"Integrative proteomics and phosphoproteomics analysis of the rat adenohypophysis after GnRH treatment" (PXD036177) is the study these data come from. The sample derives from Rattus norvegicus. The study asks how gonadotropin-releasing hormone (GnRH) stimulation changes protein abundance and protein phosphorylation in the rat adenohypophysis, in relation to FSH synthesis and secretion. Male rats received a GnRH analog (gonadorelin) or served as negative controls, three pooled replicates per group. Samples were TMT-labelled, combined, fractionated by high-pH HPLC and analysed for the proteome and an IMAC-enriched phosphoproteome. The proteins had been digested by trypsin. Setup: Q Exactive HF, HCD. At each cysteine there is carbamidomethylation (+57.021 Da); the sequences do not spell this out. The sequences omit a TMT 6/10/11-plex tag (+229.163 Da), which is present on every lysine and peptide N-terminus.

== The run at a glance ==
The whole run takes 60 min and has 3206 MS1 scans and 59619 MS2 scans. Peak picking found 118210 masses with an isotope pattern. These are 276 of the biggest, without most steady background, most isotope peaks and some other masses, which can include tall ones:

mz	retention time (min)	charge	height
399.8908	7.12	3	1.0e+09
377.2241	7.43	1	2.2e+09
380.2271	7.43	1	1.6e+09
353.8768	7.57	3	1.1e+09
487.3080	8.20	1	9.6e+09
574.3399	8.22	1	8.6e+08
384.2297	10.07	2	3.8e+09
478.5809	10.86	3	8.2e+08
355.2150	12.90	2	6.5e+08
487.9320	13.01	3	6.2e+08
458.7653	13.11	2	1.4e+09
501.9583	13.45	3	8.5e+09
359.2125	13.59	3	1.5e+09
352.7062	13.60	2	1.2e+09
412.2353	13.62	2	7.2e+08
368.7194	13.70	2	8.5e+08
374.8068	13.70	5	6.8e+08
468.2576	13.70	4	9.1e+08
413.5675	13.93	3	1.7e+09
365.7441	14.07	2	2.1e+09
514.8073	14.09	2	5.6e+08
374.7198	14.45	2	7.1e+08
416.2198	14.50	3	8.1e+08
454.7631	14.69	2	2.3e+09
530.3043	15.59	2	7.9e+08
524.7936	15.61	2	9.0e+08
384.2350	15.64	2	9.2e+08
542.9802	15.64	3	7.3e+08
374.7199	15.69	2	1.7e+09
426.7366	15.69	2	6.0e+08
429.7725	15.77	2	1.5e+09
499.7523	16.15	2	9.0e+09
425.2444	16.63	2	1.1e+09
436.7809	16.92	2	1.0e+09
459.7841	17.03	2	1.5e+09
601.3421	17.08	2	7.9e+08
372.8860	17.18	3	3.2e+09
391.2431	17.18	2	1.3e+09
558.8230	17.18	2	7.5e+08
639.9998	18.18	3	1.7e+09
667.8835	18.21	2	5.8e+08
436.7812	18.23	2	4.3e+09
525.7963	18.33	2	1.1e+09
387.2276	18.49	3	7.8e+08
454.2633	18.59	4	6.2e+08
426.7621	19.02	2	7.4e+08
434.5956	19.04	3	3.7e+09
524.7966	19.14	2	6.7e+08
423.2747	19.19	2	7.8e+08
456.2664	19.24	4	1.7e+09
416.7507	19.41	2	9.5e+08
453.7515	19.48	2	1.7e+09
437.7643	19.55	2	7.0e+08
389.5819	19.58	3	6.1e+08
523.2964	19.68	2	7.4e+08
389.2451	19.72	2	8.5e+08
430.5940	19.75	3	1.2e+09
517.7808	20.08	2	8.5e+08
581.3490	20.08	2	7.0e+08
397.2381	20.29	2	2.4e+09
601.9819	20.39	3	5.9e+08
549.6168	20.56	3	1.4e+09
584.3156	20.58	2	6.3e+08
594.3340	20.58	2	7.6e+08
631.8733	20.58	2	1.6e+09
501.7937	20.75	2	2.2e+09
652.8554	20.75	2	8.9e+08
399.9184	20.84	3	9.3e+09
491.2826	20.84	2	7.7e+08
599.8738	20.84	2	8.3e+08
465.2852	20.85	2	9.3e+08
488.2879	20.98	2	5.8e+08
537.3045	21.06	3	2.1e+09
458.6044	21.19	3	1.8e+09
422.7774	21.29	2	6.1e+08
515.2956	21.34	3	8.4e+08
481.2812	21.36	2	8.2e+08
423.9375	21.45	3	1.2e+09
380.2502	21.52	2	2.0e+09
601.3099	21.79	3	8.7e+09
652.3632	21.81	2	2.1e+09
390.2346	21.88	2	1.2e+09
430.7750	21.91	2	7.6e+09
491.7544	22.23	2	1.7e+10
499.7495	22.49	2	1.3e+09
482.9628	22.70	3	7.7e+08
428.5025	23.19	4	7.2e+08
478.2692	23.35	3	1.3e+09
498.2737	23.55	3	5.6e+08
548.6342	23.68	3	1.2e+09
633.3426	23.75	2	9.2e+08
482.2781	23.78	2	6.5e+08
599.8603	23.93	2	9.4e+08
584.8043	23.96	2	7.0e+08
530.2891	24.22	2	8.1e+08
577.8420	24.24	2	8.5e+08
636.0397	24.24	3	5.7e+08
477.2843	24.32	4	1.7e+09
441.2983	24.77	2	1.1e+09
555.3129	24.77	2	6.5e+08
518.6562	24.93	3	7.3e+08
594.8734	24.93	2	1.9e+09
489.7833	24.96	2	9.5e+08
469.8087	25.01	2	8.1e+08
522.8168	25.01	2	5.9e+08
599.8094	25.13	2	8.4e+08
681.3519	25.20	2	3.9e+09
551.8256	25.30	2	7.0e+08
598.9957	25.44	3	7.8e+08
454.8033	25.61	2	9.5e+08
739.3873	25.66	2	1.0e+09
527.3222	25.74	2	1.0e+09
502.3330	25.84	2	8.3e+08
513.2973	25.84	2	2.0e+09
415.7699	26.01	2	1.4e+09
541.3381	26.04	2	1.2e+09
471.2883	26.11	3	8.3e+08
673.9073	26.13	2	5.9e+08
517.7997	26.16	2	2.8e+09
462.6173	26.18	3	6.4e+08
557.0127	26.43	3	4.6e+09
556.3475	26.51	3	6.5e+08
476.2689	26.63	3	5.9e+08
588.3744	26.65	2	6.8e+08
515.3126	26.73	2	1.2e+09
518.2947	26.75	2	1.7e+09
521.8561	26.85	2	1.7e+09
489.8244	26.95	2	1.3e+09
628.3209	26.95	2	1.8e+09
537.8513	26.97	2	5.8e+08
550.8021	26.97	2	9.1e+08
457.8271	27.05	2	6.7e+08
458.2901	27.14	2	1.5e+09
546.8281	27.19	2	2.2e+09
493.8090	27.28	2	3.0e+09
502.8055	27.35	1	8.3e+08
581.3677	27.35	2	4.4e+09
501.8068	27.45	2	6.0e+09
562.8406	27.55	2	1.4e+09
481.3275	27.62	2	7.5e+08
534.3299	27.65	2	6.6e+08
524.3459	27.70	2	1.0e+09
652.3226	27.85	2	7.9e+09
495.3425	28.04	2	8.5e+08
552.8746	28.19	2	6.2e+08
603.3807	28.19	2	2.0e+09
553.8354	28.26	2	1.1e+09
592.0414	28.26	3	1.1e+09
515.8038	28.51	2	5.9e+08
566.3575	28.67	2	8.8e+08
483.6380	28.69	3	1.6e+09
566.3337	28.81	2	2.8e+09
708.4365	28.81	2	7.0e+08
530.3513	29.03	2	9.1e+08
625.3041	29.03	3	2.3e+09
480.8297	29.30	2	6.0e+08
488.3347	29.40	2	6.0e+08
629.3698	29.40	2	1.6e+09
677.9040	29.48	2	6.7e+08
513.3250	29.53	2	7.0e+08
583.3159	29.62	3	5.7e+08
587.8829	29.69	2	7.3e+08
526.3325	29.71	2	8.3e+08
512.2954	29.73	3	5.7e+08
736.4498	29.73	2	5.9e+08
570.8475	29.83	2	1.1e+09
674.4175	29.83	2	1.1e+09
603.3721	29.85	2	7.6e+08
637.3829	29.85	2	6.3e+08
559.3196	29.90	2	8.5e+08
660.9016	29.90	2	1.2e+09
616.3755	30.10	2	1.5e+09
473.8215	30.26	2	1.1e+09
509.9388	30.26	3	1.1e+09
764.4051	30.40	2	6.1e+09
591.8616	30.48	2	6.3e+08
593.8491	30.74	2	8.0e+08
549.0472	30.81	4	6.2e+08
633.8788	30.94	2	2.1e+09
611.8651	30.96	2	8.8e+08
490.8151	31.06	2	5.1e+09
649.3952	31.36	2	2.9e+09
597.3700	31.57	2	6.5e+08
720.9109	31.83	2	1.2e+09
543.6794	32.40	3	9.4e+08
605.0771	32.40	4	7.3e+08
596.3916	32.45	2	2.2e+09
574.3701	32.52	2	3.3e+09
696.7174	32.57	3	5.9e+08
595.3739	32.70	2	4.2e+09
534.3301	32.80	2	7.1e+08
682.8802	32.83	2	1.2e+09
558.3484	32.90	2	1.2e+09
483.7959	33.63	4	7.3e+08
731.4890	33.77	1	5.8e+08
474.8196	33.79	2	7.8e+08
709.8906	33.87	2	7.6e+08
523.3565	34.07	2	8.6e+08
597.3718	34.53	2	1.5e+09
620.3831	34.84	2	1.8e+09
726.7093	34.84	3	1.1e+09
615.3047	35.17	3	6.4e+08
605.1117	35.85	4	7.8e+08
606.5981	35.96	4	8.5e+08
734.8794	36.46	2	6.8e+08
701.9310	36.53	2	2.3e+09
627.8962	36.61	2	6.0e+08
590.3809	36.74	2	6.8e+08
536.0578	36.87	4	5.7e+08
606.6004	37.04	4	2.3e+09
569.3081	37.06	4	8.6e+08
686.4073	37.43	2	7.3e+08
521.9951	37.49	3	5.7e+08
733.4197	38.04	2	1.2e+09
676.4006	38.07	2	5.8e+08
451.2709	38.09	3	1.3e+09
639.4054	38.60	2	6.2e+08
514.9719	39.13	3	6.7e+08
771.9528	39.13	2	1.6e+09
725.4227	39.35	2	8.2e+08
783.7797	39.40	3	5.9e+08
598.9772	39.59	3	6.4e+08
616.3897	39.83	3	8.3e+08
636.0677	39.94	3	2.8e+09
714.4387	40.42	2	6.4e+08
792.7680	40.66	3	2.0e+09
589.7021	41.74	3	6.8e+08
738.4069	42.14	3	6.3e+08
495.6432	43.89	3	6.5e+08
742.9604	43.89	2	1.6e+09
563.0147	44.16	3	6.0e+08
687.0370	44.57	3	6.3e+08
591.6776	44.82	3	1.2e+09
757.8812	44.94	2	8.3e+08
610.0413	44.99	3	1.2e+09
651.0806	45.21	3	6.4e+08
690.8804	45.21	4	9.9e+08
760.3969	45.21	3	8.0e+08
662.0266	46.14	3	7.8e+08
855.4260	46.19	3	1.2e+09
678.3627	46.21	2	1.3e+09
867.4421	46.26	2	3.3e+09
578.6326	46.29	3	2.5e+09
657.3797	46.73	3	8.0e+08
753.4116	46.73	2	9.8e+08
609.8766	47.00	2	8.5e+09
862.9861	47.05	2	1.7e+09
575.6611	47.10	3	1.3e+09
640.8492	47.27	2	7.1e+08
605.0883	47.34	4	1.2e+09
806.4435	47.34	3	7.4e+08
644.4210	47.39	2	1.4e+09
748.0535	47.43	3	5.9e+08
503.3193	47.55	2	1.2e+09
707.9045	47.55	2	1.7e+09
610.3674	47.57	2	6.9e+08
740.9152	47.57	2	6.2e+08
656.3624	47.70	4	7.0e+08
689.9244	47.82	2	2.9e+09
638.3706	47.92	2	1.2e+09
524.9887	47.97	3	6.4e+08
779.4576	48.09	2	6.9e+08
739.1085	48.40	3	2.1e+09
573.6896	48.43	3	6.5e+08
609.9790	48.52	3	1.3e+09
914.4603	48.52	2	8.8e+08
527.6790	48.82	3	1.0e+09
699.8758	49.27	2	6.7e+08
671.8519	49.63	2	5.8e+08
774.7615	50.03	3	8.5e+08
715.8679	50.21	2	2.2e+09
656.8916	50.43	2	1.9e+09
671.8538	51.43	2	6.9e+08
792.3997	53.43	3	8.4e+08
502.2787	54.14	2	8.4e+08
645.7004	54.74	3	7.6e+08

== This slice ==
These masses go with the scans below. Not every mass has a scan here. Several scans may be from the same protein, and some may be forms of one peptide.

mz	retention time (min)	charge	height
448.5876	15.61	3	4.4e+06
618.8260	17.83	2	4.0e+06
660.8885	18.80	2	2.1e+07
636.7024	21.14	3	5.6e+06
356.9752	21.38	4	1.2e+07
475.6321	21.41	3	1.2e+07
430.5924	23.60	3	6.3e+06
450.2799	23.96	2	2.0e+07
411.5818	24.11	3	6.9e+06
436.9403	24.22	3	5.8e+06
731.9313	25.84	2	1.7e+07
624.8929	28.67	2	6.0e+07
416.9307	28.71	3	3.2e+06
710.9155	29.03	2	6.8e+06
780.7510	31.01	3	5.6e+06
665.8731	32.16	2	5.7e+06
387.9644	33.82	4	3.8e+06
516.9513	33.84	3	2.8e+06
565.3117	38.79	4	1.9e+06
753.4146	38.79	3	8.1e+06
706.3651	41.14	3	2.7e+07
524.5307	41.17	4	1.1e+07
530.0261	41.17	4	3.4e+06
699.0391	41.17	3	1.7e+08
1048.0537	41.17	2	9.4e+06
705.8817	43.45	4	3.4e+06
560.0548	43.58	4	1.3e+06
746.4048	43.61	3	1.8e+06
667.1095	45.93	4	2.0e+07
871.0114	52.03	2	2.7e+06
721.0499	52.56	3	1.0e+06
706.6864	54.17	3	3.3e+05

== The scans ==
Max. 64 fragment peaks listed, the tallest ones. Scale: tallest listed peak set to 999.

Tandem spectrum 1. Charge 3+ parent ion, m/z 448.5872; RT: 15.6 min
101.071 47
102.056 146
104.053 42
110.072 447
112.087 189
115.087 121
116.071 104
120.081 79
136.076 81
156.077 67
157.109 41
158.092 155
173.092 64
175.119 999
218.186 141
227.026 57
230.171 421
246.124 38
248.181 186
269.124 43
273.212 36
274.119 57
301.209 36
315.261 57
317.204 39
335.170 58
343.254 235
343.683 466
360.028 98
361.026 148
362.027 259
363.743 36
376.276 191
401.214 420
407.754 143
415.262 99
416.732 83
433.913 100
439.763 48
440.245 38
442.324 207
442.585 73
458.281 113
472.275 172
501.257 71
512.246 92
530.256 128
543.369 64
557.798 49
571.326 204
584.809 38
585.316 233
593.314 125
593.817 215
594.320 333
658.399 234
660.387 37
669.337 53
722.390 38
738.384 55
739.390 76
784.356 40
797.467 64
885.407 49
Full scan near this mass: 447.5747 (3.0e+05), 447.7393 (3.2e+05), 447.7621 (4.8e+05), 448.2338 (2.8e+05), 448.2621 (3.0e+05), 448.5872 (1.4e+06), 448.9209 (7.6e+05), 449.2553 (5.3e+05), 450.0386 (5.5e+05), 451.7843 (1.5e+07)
Proposed peptide: IVTDREPER - secure, 99%
Protein: GATOR1 complex protein DEPDC5 (Depdc5, A0A8I5YBC5)
Interpreted peaks: 175.119 (y1); 343.683 (y5++); 230.171 (intact tag); 401.214 (y3); 343.254 (b1); 658.399 (b4); 585.316 (b8++); 442.324 (b2); 112.087 (imm. R-NH3); 472.275 (b6++); 158.092 (y1-NH3); 102.056 (imm. E); 407.754 (b5++); 530.256 (y4); 512.246 (y4-H2O); 442.585 (precursor-H2O+++); 501.257 (y8++); 543.369 (b3); 797.467 (b5-NH3); 335.170 (y5-NH3++); 315.261 (a1); 669.337 (y5-NH3); 885.407 (y7-NH3); 157.109 (y1-H2O); 784.356 (y6-NH3)

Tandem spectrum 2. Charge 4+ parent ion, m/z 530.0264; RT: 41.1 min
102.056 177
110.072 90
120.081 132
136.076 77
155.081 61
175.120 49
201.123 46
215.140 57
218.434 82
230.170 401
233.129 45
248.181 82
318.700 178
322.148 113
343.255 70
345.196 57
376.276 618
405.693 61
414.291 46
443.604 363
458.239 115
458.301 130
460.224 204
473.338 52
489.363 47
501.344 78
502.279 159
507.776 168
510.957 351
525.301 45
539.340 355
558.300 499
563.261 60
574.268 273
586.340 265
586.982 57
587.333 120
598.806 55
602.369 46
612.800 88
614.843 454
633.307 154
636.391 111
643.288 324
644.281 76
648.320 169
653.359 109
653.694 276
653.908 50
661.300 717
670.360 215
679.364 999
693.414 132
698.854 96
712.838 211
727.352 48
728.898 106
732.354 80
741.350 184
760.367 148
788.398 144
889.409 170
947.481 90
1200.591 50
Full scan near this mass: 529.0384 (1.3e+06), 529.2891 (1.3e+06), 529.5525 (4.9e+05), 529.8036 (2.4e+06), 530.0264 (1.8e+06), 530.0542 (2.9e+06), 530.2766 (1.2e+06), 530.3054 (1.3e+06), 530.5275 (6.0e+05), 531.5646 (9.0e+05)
Proposed peptide: DDNSVELTVAEGPYK with a sodium ion in place of a proton (+21.982 Da) (unlocalised) - probable, 90%
Protein: Glucosidase II alpha subunit (Ganab, D3ZAN3)
Interpreted peaks: 679.364 (y10++); 661.300 (b4); 376.276 (y1); 558.300 (y8++); 614.843 (y9++); 230.170 (intact tag); 539.340 (y2); 643.288 (b4-H2O); 574.268 (b3); 670.360 (y10-H2O++); 460.224 (b2); 318.700 (y3++); 102.056 (imm. E); 889.409 (b6); 507.776 (y7++); 633.307 (a4); 760.367 (b5); 693.414 (y4); 458.239 (y6++); 636.391 (y3); 728.898 (y11++); 136.076 (imm. Y); 155.081 (int. GP); 215.140 (int. LT); 345.196 (b1); 201.123 (int. TV)

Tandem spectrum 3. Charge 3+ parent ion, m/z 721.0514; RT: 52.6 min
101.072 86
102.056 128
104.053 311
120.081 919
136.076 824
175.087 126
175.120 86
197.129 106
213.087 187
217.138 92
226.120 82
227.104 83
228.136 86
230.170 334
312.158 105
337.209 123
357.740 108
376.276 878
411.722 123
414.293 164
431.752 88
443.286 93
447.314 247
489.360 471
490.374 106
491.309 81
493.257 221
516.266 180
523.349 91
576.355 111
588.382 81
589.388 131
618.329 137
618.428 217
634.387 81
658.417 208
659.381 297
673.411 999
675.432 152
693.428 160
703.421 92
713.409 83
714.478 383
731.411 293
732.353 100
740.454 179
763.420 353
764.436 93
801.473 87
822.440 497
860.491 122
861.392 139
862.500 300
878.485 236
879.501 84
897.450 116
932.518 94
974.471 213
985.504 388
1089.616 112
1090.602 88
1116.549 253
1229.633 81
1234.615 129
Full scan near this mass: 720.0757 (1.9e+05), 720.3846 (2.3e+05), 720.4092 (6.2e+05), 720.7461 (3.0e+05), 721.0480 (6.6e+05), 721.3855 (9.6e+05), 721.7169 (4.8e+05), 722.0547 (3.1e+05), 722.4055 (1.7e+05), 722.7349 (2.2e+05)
Proposed peptide: GMAGIYYMLMQPEAK - secure, 99%
Protein: LanC-like protein 2 (Lancl2, F7EU69)
Interpreted peaks: 673.411 (y4); 376.276 (y1); 136.076 (imm. Y); 822.440 (b6); 985.504 (b7); 230.170 (intact tag); 104.053 (imm. M); 659.381 (b5); 1116.549 (b8); 447.314 (y2); 102.056 (imm. E); 337.209 (y4++); 576.355 (y3); 932.518 (y6); 801.473 (y5); 101.072 (imm. Q); 1229.633 (b9)

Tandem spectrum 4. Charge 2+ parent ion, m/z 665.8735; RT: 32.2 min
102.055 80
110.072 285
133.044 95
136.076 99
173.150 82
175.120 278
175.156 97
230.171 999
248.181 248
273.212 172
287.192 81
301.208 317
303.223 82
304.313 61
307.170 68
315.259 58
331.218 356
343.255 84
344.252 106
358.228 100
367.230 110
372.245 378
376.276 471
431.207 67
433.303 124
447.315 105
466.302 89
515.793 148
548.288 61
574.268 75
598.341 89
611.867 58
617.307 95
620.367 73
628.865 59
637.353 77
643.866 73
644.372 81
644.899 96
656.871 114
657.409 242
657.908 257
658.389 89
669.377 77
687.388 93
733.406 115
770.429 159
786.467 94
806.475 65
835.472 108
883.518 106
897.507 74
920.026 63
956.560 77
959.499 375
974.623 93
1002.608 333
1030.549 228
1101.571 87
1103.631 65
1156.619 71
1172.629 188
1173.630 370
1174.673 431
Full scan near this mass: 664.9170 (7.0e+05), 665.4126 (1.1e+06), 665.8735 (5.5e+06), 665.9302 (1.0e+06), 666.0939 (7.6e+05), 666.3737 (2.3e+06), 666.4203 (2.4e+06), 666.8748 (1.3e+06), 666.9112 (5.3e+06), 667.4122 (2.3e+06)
Proposed peptide: AAPEATLCLR - secure, 99%
Protein: Metal transporter (Cnnm3, D4ACK7)
Interpreted peaks: 230.171 (intact tag); 372.245 (b2); 959.499 (y8); 301.208 (b1); 175.120 (y1); 1030.549 (y9); 273.212 (a1); 770.429 (b6); 733.406 (y6); 656.871 (precursor-H2O++); 883.518 (b7); 344.252 (a2); 133.044 (imm. C(cam)); 598.341 (b4); 102.055 (imm. E); 669.377 (b5); 1156.619 (b9); 431.207 (y3-NH3)

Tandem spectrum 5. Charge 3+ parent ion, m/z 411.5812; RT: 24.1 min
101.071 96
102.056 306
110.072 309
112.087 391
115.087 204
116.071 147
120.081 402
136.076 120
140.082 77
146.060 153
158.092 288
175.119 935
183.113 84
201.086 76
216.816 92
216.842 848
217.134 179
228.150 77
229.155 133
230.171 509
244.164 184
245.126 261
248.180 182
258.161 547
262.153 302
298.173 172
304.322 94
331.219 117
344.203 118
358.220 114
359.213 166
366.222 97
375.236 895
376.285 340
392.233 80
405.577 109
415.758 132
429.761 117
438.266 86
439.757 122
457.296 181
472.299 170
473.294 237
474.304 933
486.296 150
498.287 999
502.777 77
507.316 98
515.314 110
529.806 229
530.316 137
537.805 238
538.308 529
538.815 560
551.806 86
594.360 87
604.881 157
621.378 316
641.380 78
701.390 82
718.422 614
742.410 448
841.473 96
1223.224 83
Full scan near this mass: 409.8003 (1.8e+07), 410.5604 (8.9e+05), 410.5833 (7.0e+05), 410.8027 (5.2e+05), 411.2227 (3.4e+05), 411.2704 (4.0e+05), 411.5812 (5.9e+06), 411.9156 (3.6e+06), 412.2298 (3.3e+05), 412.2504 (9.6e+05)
Proposed peptide: ERPFVLSR - secure, 99%
Protein: Glucosidase II alpha subunit (Ganab, D3ZAN3)
Interpreted peaks: 498.287 (b2-NH3); 175.119 (y1); 474.304 (y4); 375.236 (y3); 718.422 (y6); 258.161 (b2++); 230.171 (intact tag); 742.410 (b4-NH3); 120.081 (imm. F); 112.087 (imm. R-NH3); 621.378 (y5); 102.056 (imm. E); 262.153 (y2); 158.092 (y1-NH3); 245.126 (y2-NH3); 529.806 (b7++); 298.173 (b3-NH3++); 359.213 (b1); 486.296 (b6++); 331.219 (a1); 429.761 (b5++); 515.314 (b2); 405.577 (precursor-H2O+++); 841.473 (b5-NH3); 594.360 (b3-H2O); 701.390 (y6-NH3)

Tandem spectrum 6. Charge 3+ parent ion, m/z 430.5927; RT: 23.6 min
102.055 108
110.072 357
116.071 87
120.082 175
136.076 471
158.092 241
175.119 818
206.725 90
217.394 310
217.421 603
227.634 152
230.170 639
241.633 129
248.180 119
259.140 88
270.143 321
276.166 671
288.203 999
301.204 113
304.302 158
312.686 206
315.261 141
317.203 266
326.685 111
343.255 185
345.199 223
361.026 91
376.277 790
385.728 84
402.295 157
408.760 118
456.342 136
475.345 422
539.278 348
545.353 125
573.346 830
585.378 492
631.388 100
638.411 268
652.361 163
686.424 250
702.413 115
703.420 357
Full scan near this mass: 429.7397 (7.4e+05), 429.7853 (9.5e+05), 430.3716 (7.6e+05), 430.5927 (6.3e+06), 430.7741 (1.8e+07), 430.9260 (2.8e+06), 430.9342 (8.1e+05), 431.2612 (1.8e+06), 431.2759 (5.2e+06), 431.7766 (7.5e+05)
Proposed peptide: N[+0.9840]HGLYVK - secure, 99%
Protein: Glucosidase II alpha subunit (Ganab, D3ZAN3)
Interpreted peaks: 376.277 (y1); 230.170 (intact tag); 136.076 (imm. Y); 475.345 (y2); 110.072 (imm. H); 539.278 (b3); 270.143 (b3++); 638.411 (y3); 317.203 (a1); 345.199 (b1); 652.361 (b4); 241.633 (b2++); 326.685 (b4++)

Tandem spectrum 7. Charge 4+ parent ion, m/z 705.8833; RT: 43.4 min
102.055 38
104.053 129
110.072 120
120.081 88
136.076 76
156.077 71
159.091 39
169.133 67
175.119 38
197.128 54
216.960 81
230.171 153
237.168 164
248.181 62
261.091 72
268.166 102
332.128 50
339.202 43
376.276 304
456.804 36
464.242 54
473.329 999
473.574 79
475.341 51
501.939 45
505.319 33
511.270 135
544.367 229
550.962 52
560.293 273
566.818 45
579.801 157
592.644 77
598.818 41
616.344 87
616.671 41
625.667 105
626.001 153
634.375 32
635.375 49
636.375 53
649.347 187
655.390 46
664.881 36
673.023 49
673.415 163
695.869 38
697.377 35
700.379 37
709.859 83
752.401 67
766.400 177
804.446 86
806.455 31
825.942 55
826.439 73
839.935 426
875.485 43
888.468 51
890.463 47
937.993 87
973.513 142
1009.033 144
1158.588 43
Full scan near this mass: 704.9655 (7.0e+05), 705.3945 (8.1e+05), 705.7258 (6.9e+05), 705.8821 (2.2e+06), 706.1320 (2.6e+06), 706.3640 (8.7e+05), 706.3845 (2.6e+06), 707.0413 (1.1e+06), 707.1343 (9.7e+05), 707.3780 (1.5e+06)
Proposed peptide: KCCNHPYLFPVAAMEAPK - secure, 99%
Protein: Chromodomain-helicase-DNA-binding protein 4 (Chd4, E9PU01)
Interpreted peaks: 473.329 (y2); 839.935 (b9++); 376.276 (y1); 560.293 (b9+++); 544.367 (y3); 649.347 (b12+++); 766.400 (b8++); 237.168 (y2++); 673.415 (y4); 579.801 (b5++); 626.001 (b11+++ isotope); 230.171 (intact tag); 1009.033 (b13++); 973.513 (b12++); 511.270 (b4++); 104.053 (imm. M); 110.072 (imm. H); 625.667 (b11+++); 268.166 (int. PVA); 120.081 (imm. F); 937.993 (b11++); 804.446 (y5); 709.859 (b7++); 473.574 (b7+++); 592.644 (b10+++); 136.076 (imm. Y); 261.091 (int. ME); 169.133 (int. PV-CO); 197.128 (int. PV); 888.468 (b10++); 332.128 (int. AME); 673.023 (b13+++); 890.463 (b3-NH3); 339.202 (int. PVAA); 875.485 (y6); 1158.588 (b5); 102.055 (imm. E)

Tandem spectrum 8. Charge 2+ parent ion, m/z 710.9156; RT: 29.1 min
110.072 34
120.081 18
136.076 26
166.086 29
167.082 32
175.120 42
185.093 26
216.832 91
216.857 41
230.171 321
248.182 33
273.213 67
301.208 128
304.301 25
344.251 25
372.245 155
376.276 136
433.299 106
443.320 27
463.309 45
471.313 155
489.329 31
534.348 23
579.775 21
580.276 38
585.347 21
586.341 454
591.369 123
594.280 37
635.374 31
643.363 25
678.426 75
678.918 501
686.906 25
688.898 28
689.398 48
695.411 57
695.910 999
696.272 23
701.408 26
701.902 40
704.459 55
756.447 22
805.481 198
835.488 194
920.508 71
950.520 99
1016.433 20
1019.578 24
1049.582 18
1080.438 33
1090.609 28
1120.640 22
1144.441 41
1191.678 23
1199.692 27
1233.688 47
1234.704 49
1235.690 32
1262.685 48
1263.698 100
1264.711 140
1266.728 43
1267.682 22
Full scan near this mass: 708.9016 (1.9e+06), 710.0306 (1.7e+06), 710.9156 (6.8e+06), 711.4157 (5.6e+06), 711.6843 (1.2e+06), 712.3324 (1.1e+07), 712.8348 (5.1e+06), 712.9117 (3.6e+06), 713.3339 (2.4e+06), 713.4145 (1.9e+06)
Proposed peptide: no confident match

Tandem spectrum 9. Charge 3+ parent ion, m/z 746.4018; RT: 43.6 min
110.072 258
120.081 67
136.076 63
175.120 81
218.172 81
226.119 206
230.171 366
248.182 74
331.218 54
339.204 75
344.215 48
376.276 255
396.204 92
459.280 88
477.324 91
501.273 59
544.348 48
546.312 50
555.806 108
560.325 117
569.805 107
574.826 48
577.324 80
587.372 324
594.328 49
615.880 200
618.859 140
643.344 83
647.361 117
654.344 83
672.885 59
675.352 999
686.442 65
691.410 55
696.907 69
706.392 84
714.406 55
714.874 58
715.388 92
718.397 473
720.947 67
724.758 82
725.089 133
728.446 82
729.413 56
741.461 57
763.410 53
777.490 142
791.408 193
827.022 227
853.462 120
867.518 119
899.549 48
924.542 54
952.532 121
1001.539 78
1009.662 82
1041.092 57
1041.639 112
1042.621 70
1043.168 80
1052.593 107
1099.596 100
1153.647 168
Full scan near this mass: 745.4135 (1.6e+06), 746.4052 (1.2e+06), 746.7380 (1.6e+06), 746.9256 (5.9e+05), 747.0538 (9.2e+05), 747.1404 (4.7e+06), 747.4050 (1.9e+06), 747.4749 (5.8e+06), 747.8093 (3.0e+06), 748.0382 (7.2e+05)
Proposed peptide: FYNHPLHFVFNDTK - secure, 99%
Protein: Metal transporter (Cnnm3, D4ACK7)
Interpreted peaks: 230.171 (intact tag); 110.072 (imm. H); 376.276 (y1); 791.408 (b4); 952.532 (y6); 853.462 (y5); 569.805 (b7++); 1099.596 (y7); 396.204 (b4++); 715.388 (y10-NH3++); 477.324 (y2); 706.392 (y4); 654.344 (b3); 643.344 (b8++); 1001.539 (b6); 120.081 (imm. F); 136.076 (imm. Y); 501.273 (b6++); 763.410 (a4)

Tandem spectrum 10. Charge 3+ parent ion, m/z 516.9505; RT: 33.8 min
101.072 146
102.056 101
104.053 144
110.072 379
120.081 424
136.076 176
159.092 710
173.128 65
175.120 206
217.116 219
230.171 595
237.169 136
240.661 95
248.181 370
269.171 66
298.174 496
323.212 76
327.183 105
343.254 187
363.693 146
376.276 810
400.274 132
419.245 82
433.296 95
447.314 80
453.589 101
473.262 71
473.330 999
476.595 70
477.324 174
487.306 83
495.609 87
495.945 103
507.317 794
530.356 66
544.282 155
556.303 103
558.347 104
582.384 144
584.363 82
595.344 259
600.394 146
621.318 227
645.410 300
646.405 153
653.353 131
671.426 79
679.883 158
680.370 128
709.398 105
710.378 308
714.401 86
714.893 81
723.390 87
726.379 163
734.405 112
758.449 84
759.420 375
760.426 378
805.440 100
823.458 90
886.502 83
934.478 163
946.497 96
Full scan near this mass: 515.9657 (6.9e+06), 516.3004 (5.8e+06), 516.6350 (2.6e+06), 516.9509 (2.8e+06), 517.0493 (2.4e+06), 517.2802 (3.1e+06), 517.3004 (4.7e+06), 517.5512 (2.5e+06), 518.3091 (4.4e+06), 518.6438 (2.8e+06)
Proposed peptide: LHDMLGPHMLR - secure, 99%
Protein: Chromodomain-helicase-DNA-binding protein 4 (Chd4, E9PU01)
Interpreted peaks: 230.171 (intact tag); 298.174 (b3++); 110.072 (imm. H); 710.378 (y6); 595.344 (b3); 175.120 (y1); 343.254 (b1); 726.379 (b4); 363.693 (b4++); 104.053 (imm. M); 653.353 (y5); 327.183 (y5++); 556.303 (y4); 240.661 (b2++); 823.458 (y7); 419.245 (y3)

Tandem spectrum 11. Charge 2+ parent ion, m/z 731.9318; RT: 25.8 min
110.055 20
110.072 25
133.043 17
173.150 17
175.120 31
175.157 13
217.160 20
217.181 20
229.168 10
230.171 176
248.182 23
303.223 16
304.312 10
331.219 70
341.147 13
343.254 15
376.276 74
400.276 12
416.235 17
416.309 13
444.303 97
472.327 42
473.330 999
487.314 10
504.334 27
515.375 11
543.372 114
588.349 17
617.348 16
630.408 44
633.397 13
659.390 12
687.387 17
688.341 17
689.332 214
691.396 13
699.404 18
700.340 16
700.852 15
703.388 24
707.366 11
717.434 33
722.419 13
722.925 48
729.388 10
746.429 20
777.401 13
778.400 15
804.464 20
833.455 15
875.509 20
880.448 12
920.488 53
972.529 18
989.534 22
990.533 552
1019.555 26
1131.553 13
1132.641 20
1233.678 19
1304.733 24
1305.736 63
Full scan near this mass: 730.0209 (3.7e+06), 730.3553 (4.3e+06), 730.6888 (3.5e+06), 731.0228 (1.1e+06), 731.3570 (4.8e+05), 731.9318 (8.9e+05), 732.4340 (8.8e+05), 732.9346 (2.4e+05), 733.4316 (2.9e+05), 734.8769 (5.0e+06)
Proposed peptide: TLVSSSADPK - secure, 99%
Protein: Glucosidase II alpha subunit (Ganab, D3ZAN3)
Interpreted peaks: 473.330 (y2); 990.533 (b8); 230.171 (intact tag); 543.372 (b3); 444.303 (b2); 376.276 (y1); 331.219 (b1); 920.488 (y7); 722.925 (precursor-H2O++); 630.408 (b4); 717.434 (b5); 1019.555 (y8); 875.509 (b7); 804.464 (b6); 1132.641 (y9); 746.429 (y5); 972.529 (b8-H2O); 588.349 (y3); 303.223 (a1); 833.455 (y6); 416.309 (a2); 659.390 (y4); 515.375 (a3); 729.388 (y5-NH3)

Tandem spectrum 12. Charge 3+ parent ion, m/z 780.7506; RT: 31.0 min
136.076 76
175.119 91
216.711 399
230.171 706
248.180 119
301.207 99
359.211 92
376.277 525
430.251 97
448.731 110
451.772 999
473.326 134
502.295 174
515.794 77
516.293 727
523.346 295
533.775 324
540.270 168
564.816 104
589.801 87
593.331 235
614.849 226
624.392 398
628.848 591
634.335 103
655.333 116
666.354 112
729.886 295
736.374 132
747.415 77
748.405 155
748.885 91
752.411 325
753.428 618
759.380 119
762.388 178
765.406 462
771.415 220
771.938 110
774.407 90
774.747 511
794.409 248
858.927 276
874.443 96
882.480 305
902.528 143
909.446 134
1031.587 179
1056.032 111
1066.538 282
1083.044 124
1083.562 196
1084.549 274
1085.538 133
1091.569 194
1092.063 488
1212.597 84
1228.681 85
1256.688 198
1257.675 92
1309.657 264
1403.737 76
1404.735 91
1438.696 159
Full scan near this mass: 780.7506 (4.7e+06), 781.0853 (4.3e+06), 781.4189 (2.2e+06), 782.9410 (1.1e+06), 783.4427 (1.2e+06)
Proposed peptide: AEKDEPGAW[+15.9949]EETFK - probable, 90%
Protein: Glucosidase II alpha subunit (Ganab, D3ZAN3)
Interpreted peaks: 451.772 (b4++); 516.293 (b5++); 230.171 (intact tag); 753.428 (y4); 628.848 (b8++); 376.277 (y1); 774.747 (precursor-H2O+++); 624.392 (y3); 533.775 (y6-H2O++); 882.480 (y5); 729.886 (b9++); 523.346 (y2); 1066.538 (y6-H2O); 858.927 (b11++); 1084.549 (y6); 1309.657 (y9); 794.409 (b10++); 593.331 (b7++); 1256.688 (b8); 1031.587 (b5); 1438.696 (y10); 902.528 (b4); 909.446 (b12++); 655.333 (y9++); 564.816 (b6++); 301.207 (b1); 430.251 (b2); 1212.597 (y8)

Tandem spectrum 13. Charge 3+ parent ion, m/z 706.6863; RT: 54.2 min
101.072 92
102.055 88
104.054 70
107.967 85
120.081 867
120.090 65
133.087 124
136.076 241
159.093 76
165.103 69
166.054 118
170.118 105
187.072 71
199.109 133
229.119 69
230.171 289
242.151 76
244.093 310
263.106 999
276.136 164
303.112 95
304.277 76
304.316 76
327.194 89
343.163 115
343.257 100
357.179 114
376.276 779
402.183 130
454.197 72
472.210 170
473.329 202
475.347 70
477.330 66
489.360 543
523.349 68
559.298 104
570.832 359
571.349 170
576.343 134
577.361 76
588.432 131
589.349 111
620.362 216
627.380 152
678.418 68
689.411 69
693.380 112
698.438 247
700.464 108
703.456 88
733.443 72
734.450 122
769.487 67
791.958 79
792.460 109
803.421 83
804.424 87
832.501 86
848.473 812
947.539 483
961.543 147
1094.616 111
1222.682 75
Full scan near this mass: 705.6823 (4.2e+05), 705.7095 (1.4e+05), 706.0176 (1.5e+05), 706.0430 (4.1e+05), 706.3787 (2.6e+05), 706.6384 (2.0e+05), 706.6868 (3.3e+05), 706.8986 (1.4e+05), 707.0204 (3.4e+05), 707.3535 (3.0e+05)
Proposed peptide: LYNLDVFQYELNNPM[+15.9949] - probable, 90%; alternatively LYNLDVFQYELNNP[+15.9949]M - outside chance, 5%
Same sequence; the site is what is uncertain.
Protein: Glucosidase II alpha subunit (Ganab, D3ZAN3)
Interpreted peaks (best match): 263.106 (y2); 120.081 (imm. F); 848.473 (b5); 947.539 (b6); 230.171 (intact tag); 136.076 (imm. Y); 620.362 (b3); 199.109 (y2-CH4SO); 166.054 (y1); 343.163 (int. NLD); 357.179 (int. ELN); 1094.616 (b7); 343.257 (b1); 101.072 (imm. Q); 102.055 (imm. E); 1222.682 (b8); 733.443 (b4); 104.054 (imm. M)

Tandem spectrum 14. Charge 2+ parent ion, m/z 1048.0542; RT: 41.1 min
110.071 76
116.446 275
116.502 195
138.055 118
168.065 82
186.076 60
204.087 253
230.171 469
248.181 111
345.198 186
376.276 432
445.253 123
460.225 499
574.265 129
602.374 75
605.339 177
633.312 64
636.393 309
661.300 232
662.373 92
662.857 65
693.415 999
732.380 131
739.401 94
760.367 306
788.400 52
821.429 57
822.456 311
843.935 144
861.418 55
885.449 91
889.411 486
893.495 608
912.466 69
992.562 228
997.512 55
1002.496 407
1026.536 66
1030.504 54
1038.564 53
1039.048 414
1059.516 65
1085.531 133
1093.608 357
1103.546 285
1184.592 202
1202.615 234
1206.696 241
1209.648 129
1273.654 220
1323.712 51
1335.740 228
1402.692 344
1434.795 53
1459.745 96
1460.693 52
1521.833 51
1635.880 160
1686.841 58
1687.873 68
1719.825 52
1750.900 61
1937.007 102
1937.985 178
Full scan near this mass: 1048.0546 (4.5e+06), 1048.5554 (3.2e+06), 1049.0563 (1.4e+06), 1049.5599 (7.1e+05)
Against scan 2, the neutral mass is about 21.98 Da lighter. Shared peaks include that scan's b2, b3, b4, b5, b6, y1, y3 and y4.
Proposed peptide: DDNSVELTVAEGPYK - secure, 99%
Protein: Glucosidase II alpha subunit (Ganab, D3ZAN3)
Interpreted peaks: 693.415 (y4); 893.495 (y6); 460.225 (b2); 889.411 (b6); 230.171 (intact tag); 376.276 (y1); 1039.048 (precursor-H2O++); 1002.496 (b7); 1093.608 (y8); 1402.692 (b11); 822.456 (y5); 636.393 (y3); 760.367 (b5); 1103.546 (b8); 1206.696 (y9); 1202.615 (b9); 661.300 (b4); 992.562 (y7); 1335.740 (y10); 1273.654 (b10); 1184.592 (b9-H2O); 345.198 (b1); 1635.880 (y13); 1085.531 (b8-H2O); 574.265 (b3); 1750.900 (y14); 861.418 (a6); 1434.795 (y11); 1719.825 (b14); 1521.833 (y12)

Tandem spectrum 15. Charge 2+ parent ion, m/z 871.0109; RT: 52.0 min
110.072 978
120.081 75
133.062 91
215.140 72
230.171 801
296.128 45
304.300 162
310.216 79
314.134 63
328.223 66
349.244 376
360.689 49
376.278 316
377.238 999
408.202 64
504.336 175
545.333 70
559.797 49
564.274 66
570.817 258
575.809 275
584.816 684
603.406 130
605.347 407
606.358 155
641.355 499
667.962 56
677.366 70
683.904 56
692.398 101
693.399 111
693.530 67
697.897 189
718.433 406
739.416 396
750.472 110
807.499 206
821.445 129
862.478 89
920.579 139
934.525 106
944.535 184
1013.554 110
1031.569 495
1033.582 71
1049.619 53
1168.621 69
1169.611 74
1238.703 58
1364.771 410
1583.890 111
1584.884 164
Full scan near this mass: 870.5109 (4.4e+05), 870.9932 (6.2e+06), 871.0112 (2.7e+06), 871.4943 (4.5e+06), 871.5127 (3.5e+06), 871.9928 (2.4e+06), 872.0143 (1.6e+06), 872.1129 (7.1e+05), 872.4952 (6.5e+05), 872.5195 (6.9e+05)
Proposed peptide: FPAFELGFVQK - secure, 99%
Protein: LanC-like protein 2 (Lancl2, F7EU69)
Interpreted peaks: 377.238 (b1); 230.171 (intact tag); 1364.771 (y10); 349.244 (a1); 376.278 (y1); 807.499 (y5); 504.336 (y2); 920.579 (y6); 603.406 (y3); 821.445 (b5); 750.472 (y4); 934.525 (b6); 692.398 (b4); 120.081 (imm. F); 545.333 (b3); 1049.619 (y7)

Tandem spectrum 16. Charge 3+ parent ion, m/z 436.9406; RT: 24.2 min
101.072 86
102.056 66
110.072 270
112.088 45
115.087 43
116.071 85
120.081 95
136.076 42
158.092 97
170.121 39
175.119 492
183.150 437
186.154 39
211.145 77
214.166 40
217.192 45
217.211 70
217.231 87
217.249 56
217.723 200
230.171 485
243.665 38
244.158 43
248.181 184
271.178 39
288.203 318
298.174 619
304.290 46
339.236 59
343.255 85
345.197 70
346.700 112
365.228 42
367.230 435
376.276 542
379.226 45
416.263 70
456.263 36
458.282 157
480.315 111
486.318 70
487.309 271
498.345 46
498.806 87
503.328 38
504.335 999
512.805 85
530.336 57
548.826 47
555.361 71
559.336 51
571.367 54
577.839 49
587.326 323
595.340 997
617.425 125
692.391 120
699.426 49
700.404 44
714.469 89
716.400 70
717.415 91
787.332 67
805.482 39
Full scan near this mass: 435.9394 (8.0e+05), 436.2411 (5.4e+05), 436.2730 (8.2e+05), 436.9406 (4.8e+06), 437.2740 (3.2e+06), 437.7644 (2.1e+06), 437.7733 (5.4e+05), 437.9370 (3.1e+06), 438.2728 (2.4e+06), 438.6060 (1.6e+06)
Proposed peptide: HIDPIQK - secure, 99%
Protein: Protein piccolo (Pclo, Q9JKS6)
Interpreted peaks: 504.335 (y2); 595.340 (b3); 298.174 (b3++); 376.276 (y1); 230.171 (intact tag); 183.150 (int. PI-CO); 367.230 (b1); 487.309 (y2-NH3); 110.072 (imm. H); 617.425 (y3); 692.391 (b4); 346.700 (b4++); 480.315 (b2); 714.469 (y4); 101.072 (imm. Q); 211.145 (int. PI); 339.236 (a1); 244.158 (y2-NH3++); 805.482 (b5)

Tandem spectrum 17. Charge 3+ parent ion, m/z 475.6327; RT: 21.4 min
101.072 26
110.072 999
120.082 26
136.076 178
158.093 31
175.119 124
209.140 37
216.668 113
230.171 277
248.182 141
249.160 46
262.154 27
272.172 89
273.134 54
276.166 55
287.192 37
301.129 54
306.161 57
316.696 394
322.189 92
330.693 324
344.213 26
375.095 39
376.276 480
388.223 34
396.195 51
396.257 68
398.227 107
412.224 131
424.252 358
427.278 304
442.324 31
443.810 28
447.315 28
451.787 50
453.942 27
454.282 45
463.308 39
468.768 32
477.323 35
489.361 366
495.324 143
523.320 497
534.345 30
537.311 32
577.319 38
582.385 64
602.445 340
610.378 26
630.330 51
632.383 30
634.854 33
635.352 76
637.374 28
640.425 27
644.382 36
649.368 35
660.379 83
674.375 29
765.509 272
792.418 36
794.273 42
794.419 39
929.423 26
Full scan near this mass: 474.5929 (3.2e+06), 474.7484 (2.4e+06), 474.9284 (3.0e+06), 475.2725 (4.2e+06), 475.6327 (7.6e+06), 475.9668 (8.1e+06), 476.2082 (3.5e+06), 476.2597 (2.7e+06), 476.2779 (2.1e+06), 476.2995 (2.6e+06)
Proposed peptide: GHVHYLIK - secure, 99%
Protein: Chromodomain-helicase-DNA-binding protein 4 (Chd4, E9PU01)
Interpreted peaks: 110.072 (imm. H); 523.320 (b3); 376.276 (y1); 489.361 (y2); 424.252 (b2); 602.445 (y3); 330.693 (b4++); 230.171 (intact tag); 765.509 (y4); 136.076 (imm. Y); 495.324 (a3); 412.224 (b5++); 660.379 (b4); 396.257 (a2); 273.134 (int. HY-CO); 301.129 (int. HY); 451.787 (y5++); 287.192 (b1); 468.768 (b6++); 632.383 (a4)

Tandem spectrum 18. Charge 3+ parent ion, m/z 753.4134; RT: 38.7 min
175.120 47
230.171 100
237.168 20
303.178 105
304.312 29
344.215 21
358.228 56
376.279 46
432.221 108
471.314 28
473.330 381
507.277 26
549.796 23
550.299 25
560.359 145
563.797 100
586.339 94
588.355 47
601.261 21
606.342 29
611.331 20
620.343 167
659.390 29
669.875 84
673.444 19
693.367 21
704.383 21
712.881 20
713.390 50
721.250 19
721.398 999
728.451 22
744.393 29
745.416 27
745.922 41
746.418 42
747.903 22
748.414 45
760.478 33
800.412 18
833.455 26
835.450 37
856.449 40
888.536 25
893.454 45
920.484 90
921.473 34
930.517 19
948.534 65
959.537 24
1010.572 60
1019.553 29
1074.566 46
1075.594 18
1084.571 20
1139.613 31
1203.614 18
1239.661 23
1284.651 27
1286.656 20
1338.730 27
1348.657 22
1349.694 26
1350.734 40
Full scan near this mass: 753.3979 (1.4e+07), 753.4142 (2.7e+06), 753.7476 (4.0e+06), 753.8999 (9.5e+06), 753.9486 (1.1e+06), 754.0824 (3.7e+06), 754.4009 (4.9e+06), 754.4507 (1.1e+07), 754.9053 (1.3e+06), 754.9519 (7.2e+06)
Relative to scan 11, the neutral mass is about 795.37 Da heavier. Shared peaks include scan 11's y1, y2, y3, y4, y5, y6, y7 and y8. Moved by the same mass: that scan's b2 to 1239.661 (b9 here), b3 to 1338.730 (b10 here).
Proposed peptide: RFSFSGNTLVSSSADPK - secure, 99%
Protein: Glucosidase II alpha subunit (Ganab, D3ZAN3)
Interpreted peaks: 473.330 (y2); 620.343 (b9++); 230.171 (intact tag); 563.797 (b8++); 920.484 (y7); 669.875 (b10++); 713.390 (b11++); 588.355 (y3); 376.279 (y1); 893.454 (b15++); 746.418 (y5); 1019.553 (y8); 659.390 (y4); 1338.730 (b10); 833.455 (y6); 1239.661 (b9); 747.903 (b12-H2O++); 704.383 (b11-H2O++); 611.331 (b9-H2O++); 237.168 (y2++); 800.412 (b13++)
Probable second peptide in the scan: QLDM[+15.9949]ILDEQR, 2+, precursor 753.40. Ions: 175.120 (y1); 303.178 (y2); 432.221 (y3); 471.314 (b2); 586.339 (b3); 959.537 (b6); 1074.566 (b7); 1203.614 (b8)

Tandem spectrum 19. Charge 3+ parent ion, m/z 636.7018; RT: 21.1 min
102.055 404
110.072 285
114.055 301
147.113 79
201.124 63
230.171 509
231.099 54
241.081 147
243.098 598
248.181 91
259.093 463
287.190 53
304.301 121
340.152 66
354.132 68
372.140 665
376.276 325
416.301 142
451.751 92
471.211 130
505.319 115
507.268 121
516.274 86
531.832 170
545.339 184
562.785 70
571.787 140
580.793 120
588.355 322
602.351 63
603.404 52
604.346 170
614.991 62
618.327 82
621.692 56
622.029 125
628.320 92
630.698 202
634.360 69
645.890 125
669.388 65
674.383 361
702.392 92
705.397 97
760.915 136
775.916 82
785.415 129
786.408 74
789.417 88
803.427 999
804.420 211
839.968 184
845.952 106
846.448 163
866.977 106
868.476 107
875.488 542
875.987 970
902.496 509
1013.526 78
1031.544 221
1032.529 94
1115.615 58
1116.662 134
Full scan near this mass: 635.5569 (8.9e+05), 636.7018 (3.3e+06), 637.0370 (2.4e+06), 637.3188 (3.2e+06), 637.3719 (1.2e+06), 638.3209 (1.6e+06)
Proposed peptide: GTTEVEKAEEK - probable, 90%
Protein: Chromodomain-helicase-DNA-binding protein 4 (Chd4, E9PU01)
Interpreted peaks: 230.171 (intact tag); 102.055 (imm. E); 376.276 (y1); 630.698 (precursor-H2O+++); 531.832 (y5++); 846.448 (b6); 645.890 (y7++); 505.319 (y2); 705.397 (y4); 702.392 (b9++); 618.327 (b4); 634.360 (y3); 602.351 (b7++); 287.190 (b1)

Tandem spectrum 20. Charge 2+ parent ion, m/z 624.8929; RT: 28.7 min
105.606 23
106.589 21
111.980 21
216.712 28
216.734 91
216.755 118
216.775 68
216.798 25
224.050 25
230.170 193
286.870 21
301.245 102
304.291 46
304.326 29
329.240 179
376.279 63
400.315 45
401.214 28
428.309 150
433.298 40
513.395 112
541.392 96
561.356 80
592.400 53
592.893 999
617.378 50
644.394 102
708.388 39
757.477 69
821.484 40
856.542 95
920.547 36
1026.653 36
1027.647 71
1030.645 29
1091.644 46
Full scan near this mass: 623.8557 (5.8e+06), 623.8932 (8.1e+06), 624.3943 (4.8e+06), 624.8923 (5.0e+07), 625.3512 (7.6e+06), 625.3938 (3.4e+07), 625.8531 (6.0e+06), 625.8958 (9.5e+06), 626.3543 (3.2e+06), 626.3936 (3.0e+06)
Proposed peptide: VVIM[+15.9949]GAGK - secure, 99%
Protein: Glucosidase II alpha subunit (Ganab, D3ZAN3)
Interpreted peaks: 592.893 (precursor-CH4SO++); 230.170 (intact tag); 329.240 (b1); 428.309 (b2); 513.395 (a3); 644.394 (y5-CH4SO); 301.245 (a1); 541.392 (b3); 856.542 (y7-CH4SO); 561.356 (y4); 757.477 (y6-CH4SO); 376.279 (y1); 400.315 (a2); 433.298 (y2); 821.484 (y6); 708.388 (y5); 920.547 (y7)

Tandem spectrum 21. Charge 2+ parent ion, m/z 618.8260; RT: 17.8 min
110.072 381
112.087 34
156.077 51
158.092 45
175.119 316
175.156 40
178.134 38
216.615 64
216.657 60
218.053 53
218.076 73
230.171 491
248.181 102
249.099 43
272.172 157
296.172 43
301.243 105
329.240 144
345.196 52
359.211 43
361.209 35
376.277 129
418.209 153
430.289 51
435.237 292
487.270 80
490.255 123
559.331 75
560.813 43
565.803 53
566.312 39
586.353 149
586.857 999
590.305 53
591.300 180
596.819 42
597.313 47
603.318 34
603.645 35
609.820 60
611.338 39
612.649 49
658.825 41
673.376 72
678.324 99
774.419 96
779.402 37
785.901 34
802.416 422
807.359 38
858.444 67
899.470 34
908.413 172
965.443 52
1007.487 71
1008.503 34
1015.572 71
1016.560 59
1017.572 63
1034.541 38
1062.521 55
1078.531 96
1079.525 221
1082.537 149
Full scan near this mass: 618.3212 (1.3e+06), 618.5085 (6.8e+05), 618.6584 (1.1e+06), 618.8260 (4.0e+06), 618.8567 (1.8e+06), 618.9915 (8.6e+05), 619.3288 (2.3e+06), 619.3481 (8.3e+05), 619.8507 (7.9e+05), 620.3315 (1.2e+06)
Proposed peptide: VTEGGEPYR - secure, 99%
Protein: Glucosidase II alpha subunit (Ganab, D3ZAN3)
Interpreted peaks: 230.171 (intact tag); 802.416 (b6); 175.119 (y1); 435.237 (y3); 908.413 (y8); 418.209 (y3-NH3); 329.240 (b1); 301.243 (a1); 678.324 (y6); 774.419 (a6); 559.331 (b3); 673.376 (b5); 609.820 (precursor-H2O++); 1062.521 (b8); 430.289 (b2); 158.092 (y1-NH3); 1034.541 (a8); 807.359 (y7); 899.470 (b7); 112.087 (imm. R-NH3)

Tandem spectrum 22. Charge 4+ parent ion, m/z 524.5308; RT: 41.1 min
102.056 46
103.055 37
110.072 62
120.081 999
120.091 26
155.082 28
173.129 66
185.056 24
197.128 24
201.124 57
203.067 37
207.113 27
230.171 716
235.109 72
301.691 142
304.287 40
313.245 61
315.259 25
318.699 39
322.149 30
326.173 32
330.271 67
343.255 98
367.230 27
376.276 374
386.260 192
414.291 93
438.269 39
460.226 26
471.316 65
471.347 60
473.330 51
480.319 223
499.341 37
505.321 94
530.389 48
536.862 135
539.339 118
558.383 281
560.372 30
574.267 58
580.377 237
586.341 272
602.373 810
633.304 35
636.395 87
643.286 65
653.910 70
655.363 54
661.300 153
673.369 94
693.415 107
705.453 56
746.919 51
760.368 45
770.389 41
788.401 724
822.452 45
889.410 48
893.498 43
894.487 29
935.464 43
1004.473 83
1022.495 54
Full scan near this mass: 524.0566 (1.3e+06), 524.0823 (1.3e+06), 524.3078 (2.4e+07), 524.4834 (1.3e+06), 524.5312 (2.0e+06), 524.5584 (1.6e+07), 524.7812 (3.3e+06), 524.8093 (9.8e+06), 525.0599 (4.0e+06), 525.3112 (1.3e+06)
Same neutral mass as scan 14, at another charge and at about the same time. The peaks in common include scan 14's b4, b5, b6, y1, y3, y4, y5 and y6.
Proposed peptide: DDNSVELTVAEGPYK - secure, 99%
Protein: Glucosidase II alpha subunit (Ganab, D3ZAN3)
Interpreted peaks: 230.171 (intact tag); 376.276 (y1); 661.300 (b4); 539.339 (y2); 693.415 (y4); 636.395 (y3); 643.286 (b4-H2O); 574.267 (b3); 889.410 (b6); 102.056 (imm. E); 822.452 (y5); 760.368 (b5); 893.498 (y6); 318.699 (y3++); 633.304 (a4); 460.226 (b2)

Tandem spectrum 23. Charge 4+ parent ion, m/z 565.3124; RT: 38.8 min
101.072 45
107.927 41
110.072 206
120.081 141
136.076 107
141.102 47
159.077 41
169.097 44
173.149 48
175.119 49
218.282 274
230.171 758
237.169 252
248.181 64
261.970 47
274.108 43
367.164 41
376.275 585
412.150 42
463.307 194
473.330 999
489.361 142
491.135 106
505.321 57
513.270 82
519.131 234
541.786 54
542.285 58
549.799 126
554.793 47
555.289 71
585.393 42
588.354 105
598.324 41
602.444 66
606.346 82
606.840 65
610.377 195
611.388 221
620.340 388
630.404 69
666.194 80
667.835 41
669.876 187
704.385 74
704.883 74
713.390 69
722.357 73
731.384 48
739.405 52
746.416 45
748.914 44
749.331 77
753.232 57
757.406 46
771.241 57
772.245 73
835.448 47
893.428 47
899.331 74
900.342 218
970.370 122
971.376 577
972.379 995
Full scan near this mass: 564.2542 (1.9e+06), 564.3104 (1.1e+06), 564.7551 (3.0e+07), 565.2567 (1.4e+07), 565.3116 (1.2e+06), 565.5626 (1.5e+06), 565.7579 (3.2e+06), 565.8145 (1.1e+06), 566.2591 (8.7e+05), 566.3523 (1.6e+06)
Same neutral mass as scan 18, in a different charge state and at about the same time. Shared peaks include scan 18's b9++, b10++, b11++, y1, y2, y2++, y3 and y5.
Proposed peptide: RFSFSGNTLVSSSADPK - secure, 99%
Protein: Glucosidase II alpha subunit (Ganab, D3ZAN3)
Interpreted peaks: 473.330 (y2); 230.171 (intact tag); 376.275 (y1); 620.340 (b9++); 237.169 (y2++); 669.876 (b10++); 120.081 (imm. F); 588.354 (y3); 513.270 (b7++); 704.883 (b11-NH3++); 704.385 (b11-H2O++); 555.289 (b8-NH3++); 713.390 (b11++); 554.793 (b8-H2O++); 746.416 (y5)

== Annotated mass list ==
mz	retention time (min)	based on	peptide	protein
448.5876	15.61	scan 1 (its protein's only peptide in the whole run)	IVTDREPER	Depdc5 (rests on one peptide)
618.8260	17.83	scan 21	VTEGGEPYR	Ganab
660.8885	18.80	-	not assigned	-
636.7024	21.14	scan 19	GTTEVEKAEEK	Chd4
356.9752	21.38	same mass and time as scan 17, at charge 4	GHVHYLIK	Chd4
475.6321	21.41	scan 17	GHVHYLIK	Chd4
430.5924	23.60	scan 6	N[+0.9840]HGLYVK	Ganab
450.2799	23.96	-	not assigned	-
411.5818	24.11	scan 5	ERPFVLSR	Ganab
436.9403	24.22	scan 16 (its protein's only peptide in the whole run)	HIDPIQK	Pclo (rests on one peptide)
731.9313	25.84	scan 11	TLVSSSADPK	Ganab
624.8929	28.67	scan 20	VVIM[+15.9949]GAGK	Ganab
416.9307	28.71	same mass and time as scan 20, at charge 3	VVIM[+15.9949]GAGK	Ganab
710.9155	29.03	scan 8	not assigned	-
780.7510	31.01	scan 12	AEKDEPGAW[+15.9949]EETFK	Ganab
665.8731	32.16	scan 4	AAPEATLCLR	Cnnm3
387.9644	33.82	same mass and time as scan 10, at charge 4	LHDMLGPHMLR	Chd4
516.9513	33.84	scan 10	LHDMLGPHMLR	Chd4
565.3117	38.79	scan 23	RFSFSGNTLVSSSADPK	Ganab
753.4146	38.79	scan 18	RFSFSGNTLVSSSADPK	Ganab
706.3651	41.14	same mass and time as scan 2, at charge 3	DDNSVELTVAEGPYK + a sodium ion in place of a proton (+21.982 Da) (site open)	Ganab
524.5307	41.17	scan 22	DDNSVELTVAEGPYK	Ganab
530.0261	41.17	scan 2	DDNSVELTVAEGPYK, carrying a sodium ion in place of a proton (+21.982 Da) at an undetermined site	Ganab
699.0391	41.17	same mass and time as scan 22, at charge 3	DDNSVELTVAEGPYK	Ganab
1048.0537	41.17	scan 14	DDNSVELTVAEGPYK	Ganab
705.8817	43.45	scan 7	KCCNHPYLFPVAAMEAPK	Chd4
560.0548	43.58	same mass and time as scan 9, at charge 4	FYNHPLHFVFNDTK	Cnnm3
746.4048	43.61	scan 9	FYNHPLHFVFNDTK	Cnnm3
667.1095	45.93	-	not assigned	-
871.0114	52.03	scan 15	FPAFELGFVQK	Lancl2
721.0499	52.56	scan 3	GMAGIYYMLMQPEAK	Lancl2
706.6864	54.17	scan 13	LYNLDVFQYELNNPM[+15.9949] (site uncertain)	Ganab

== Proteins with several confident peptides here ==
- Scans 2, 5, 6, 11, 12, 13, 14, 18, 20, 21, 22 and 23: 9 peptides of Glucosidase II alpha subunit (Ganab, D3ZAN3). These scans cover residues 134-148, 240-253, 292-315, 507-513, 617-624, 886-902 and 914-921 of its 966 residues.
- Scans 3 and 15: 2 peptides of LanC-like protein 2 (Lancl2, F7EU69). These scans cover residues 285-299 and 459-469 of its 470 residues.
- Scans 4 and 9: 2 peptides of Metal transporter (Cnnm3, D4ACK7). These scans cover residues 54-63 and 389-402 of its 711 residues.
- Scans 7, 10, 17 and 19: 4 peptides of Chromodomain-helicase-DNA-binding protein 4 (Chd4, E9PU01). These scans cover residues 636-643, 946-956, 1017-1034 and 1653-1663 of its 1928 residues.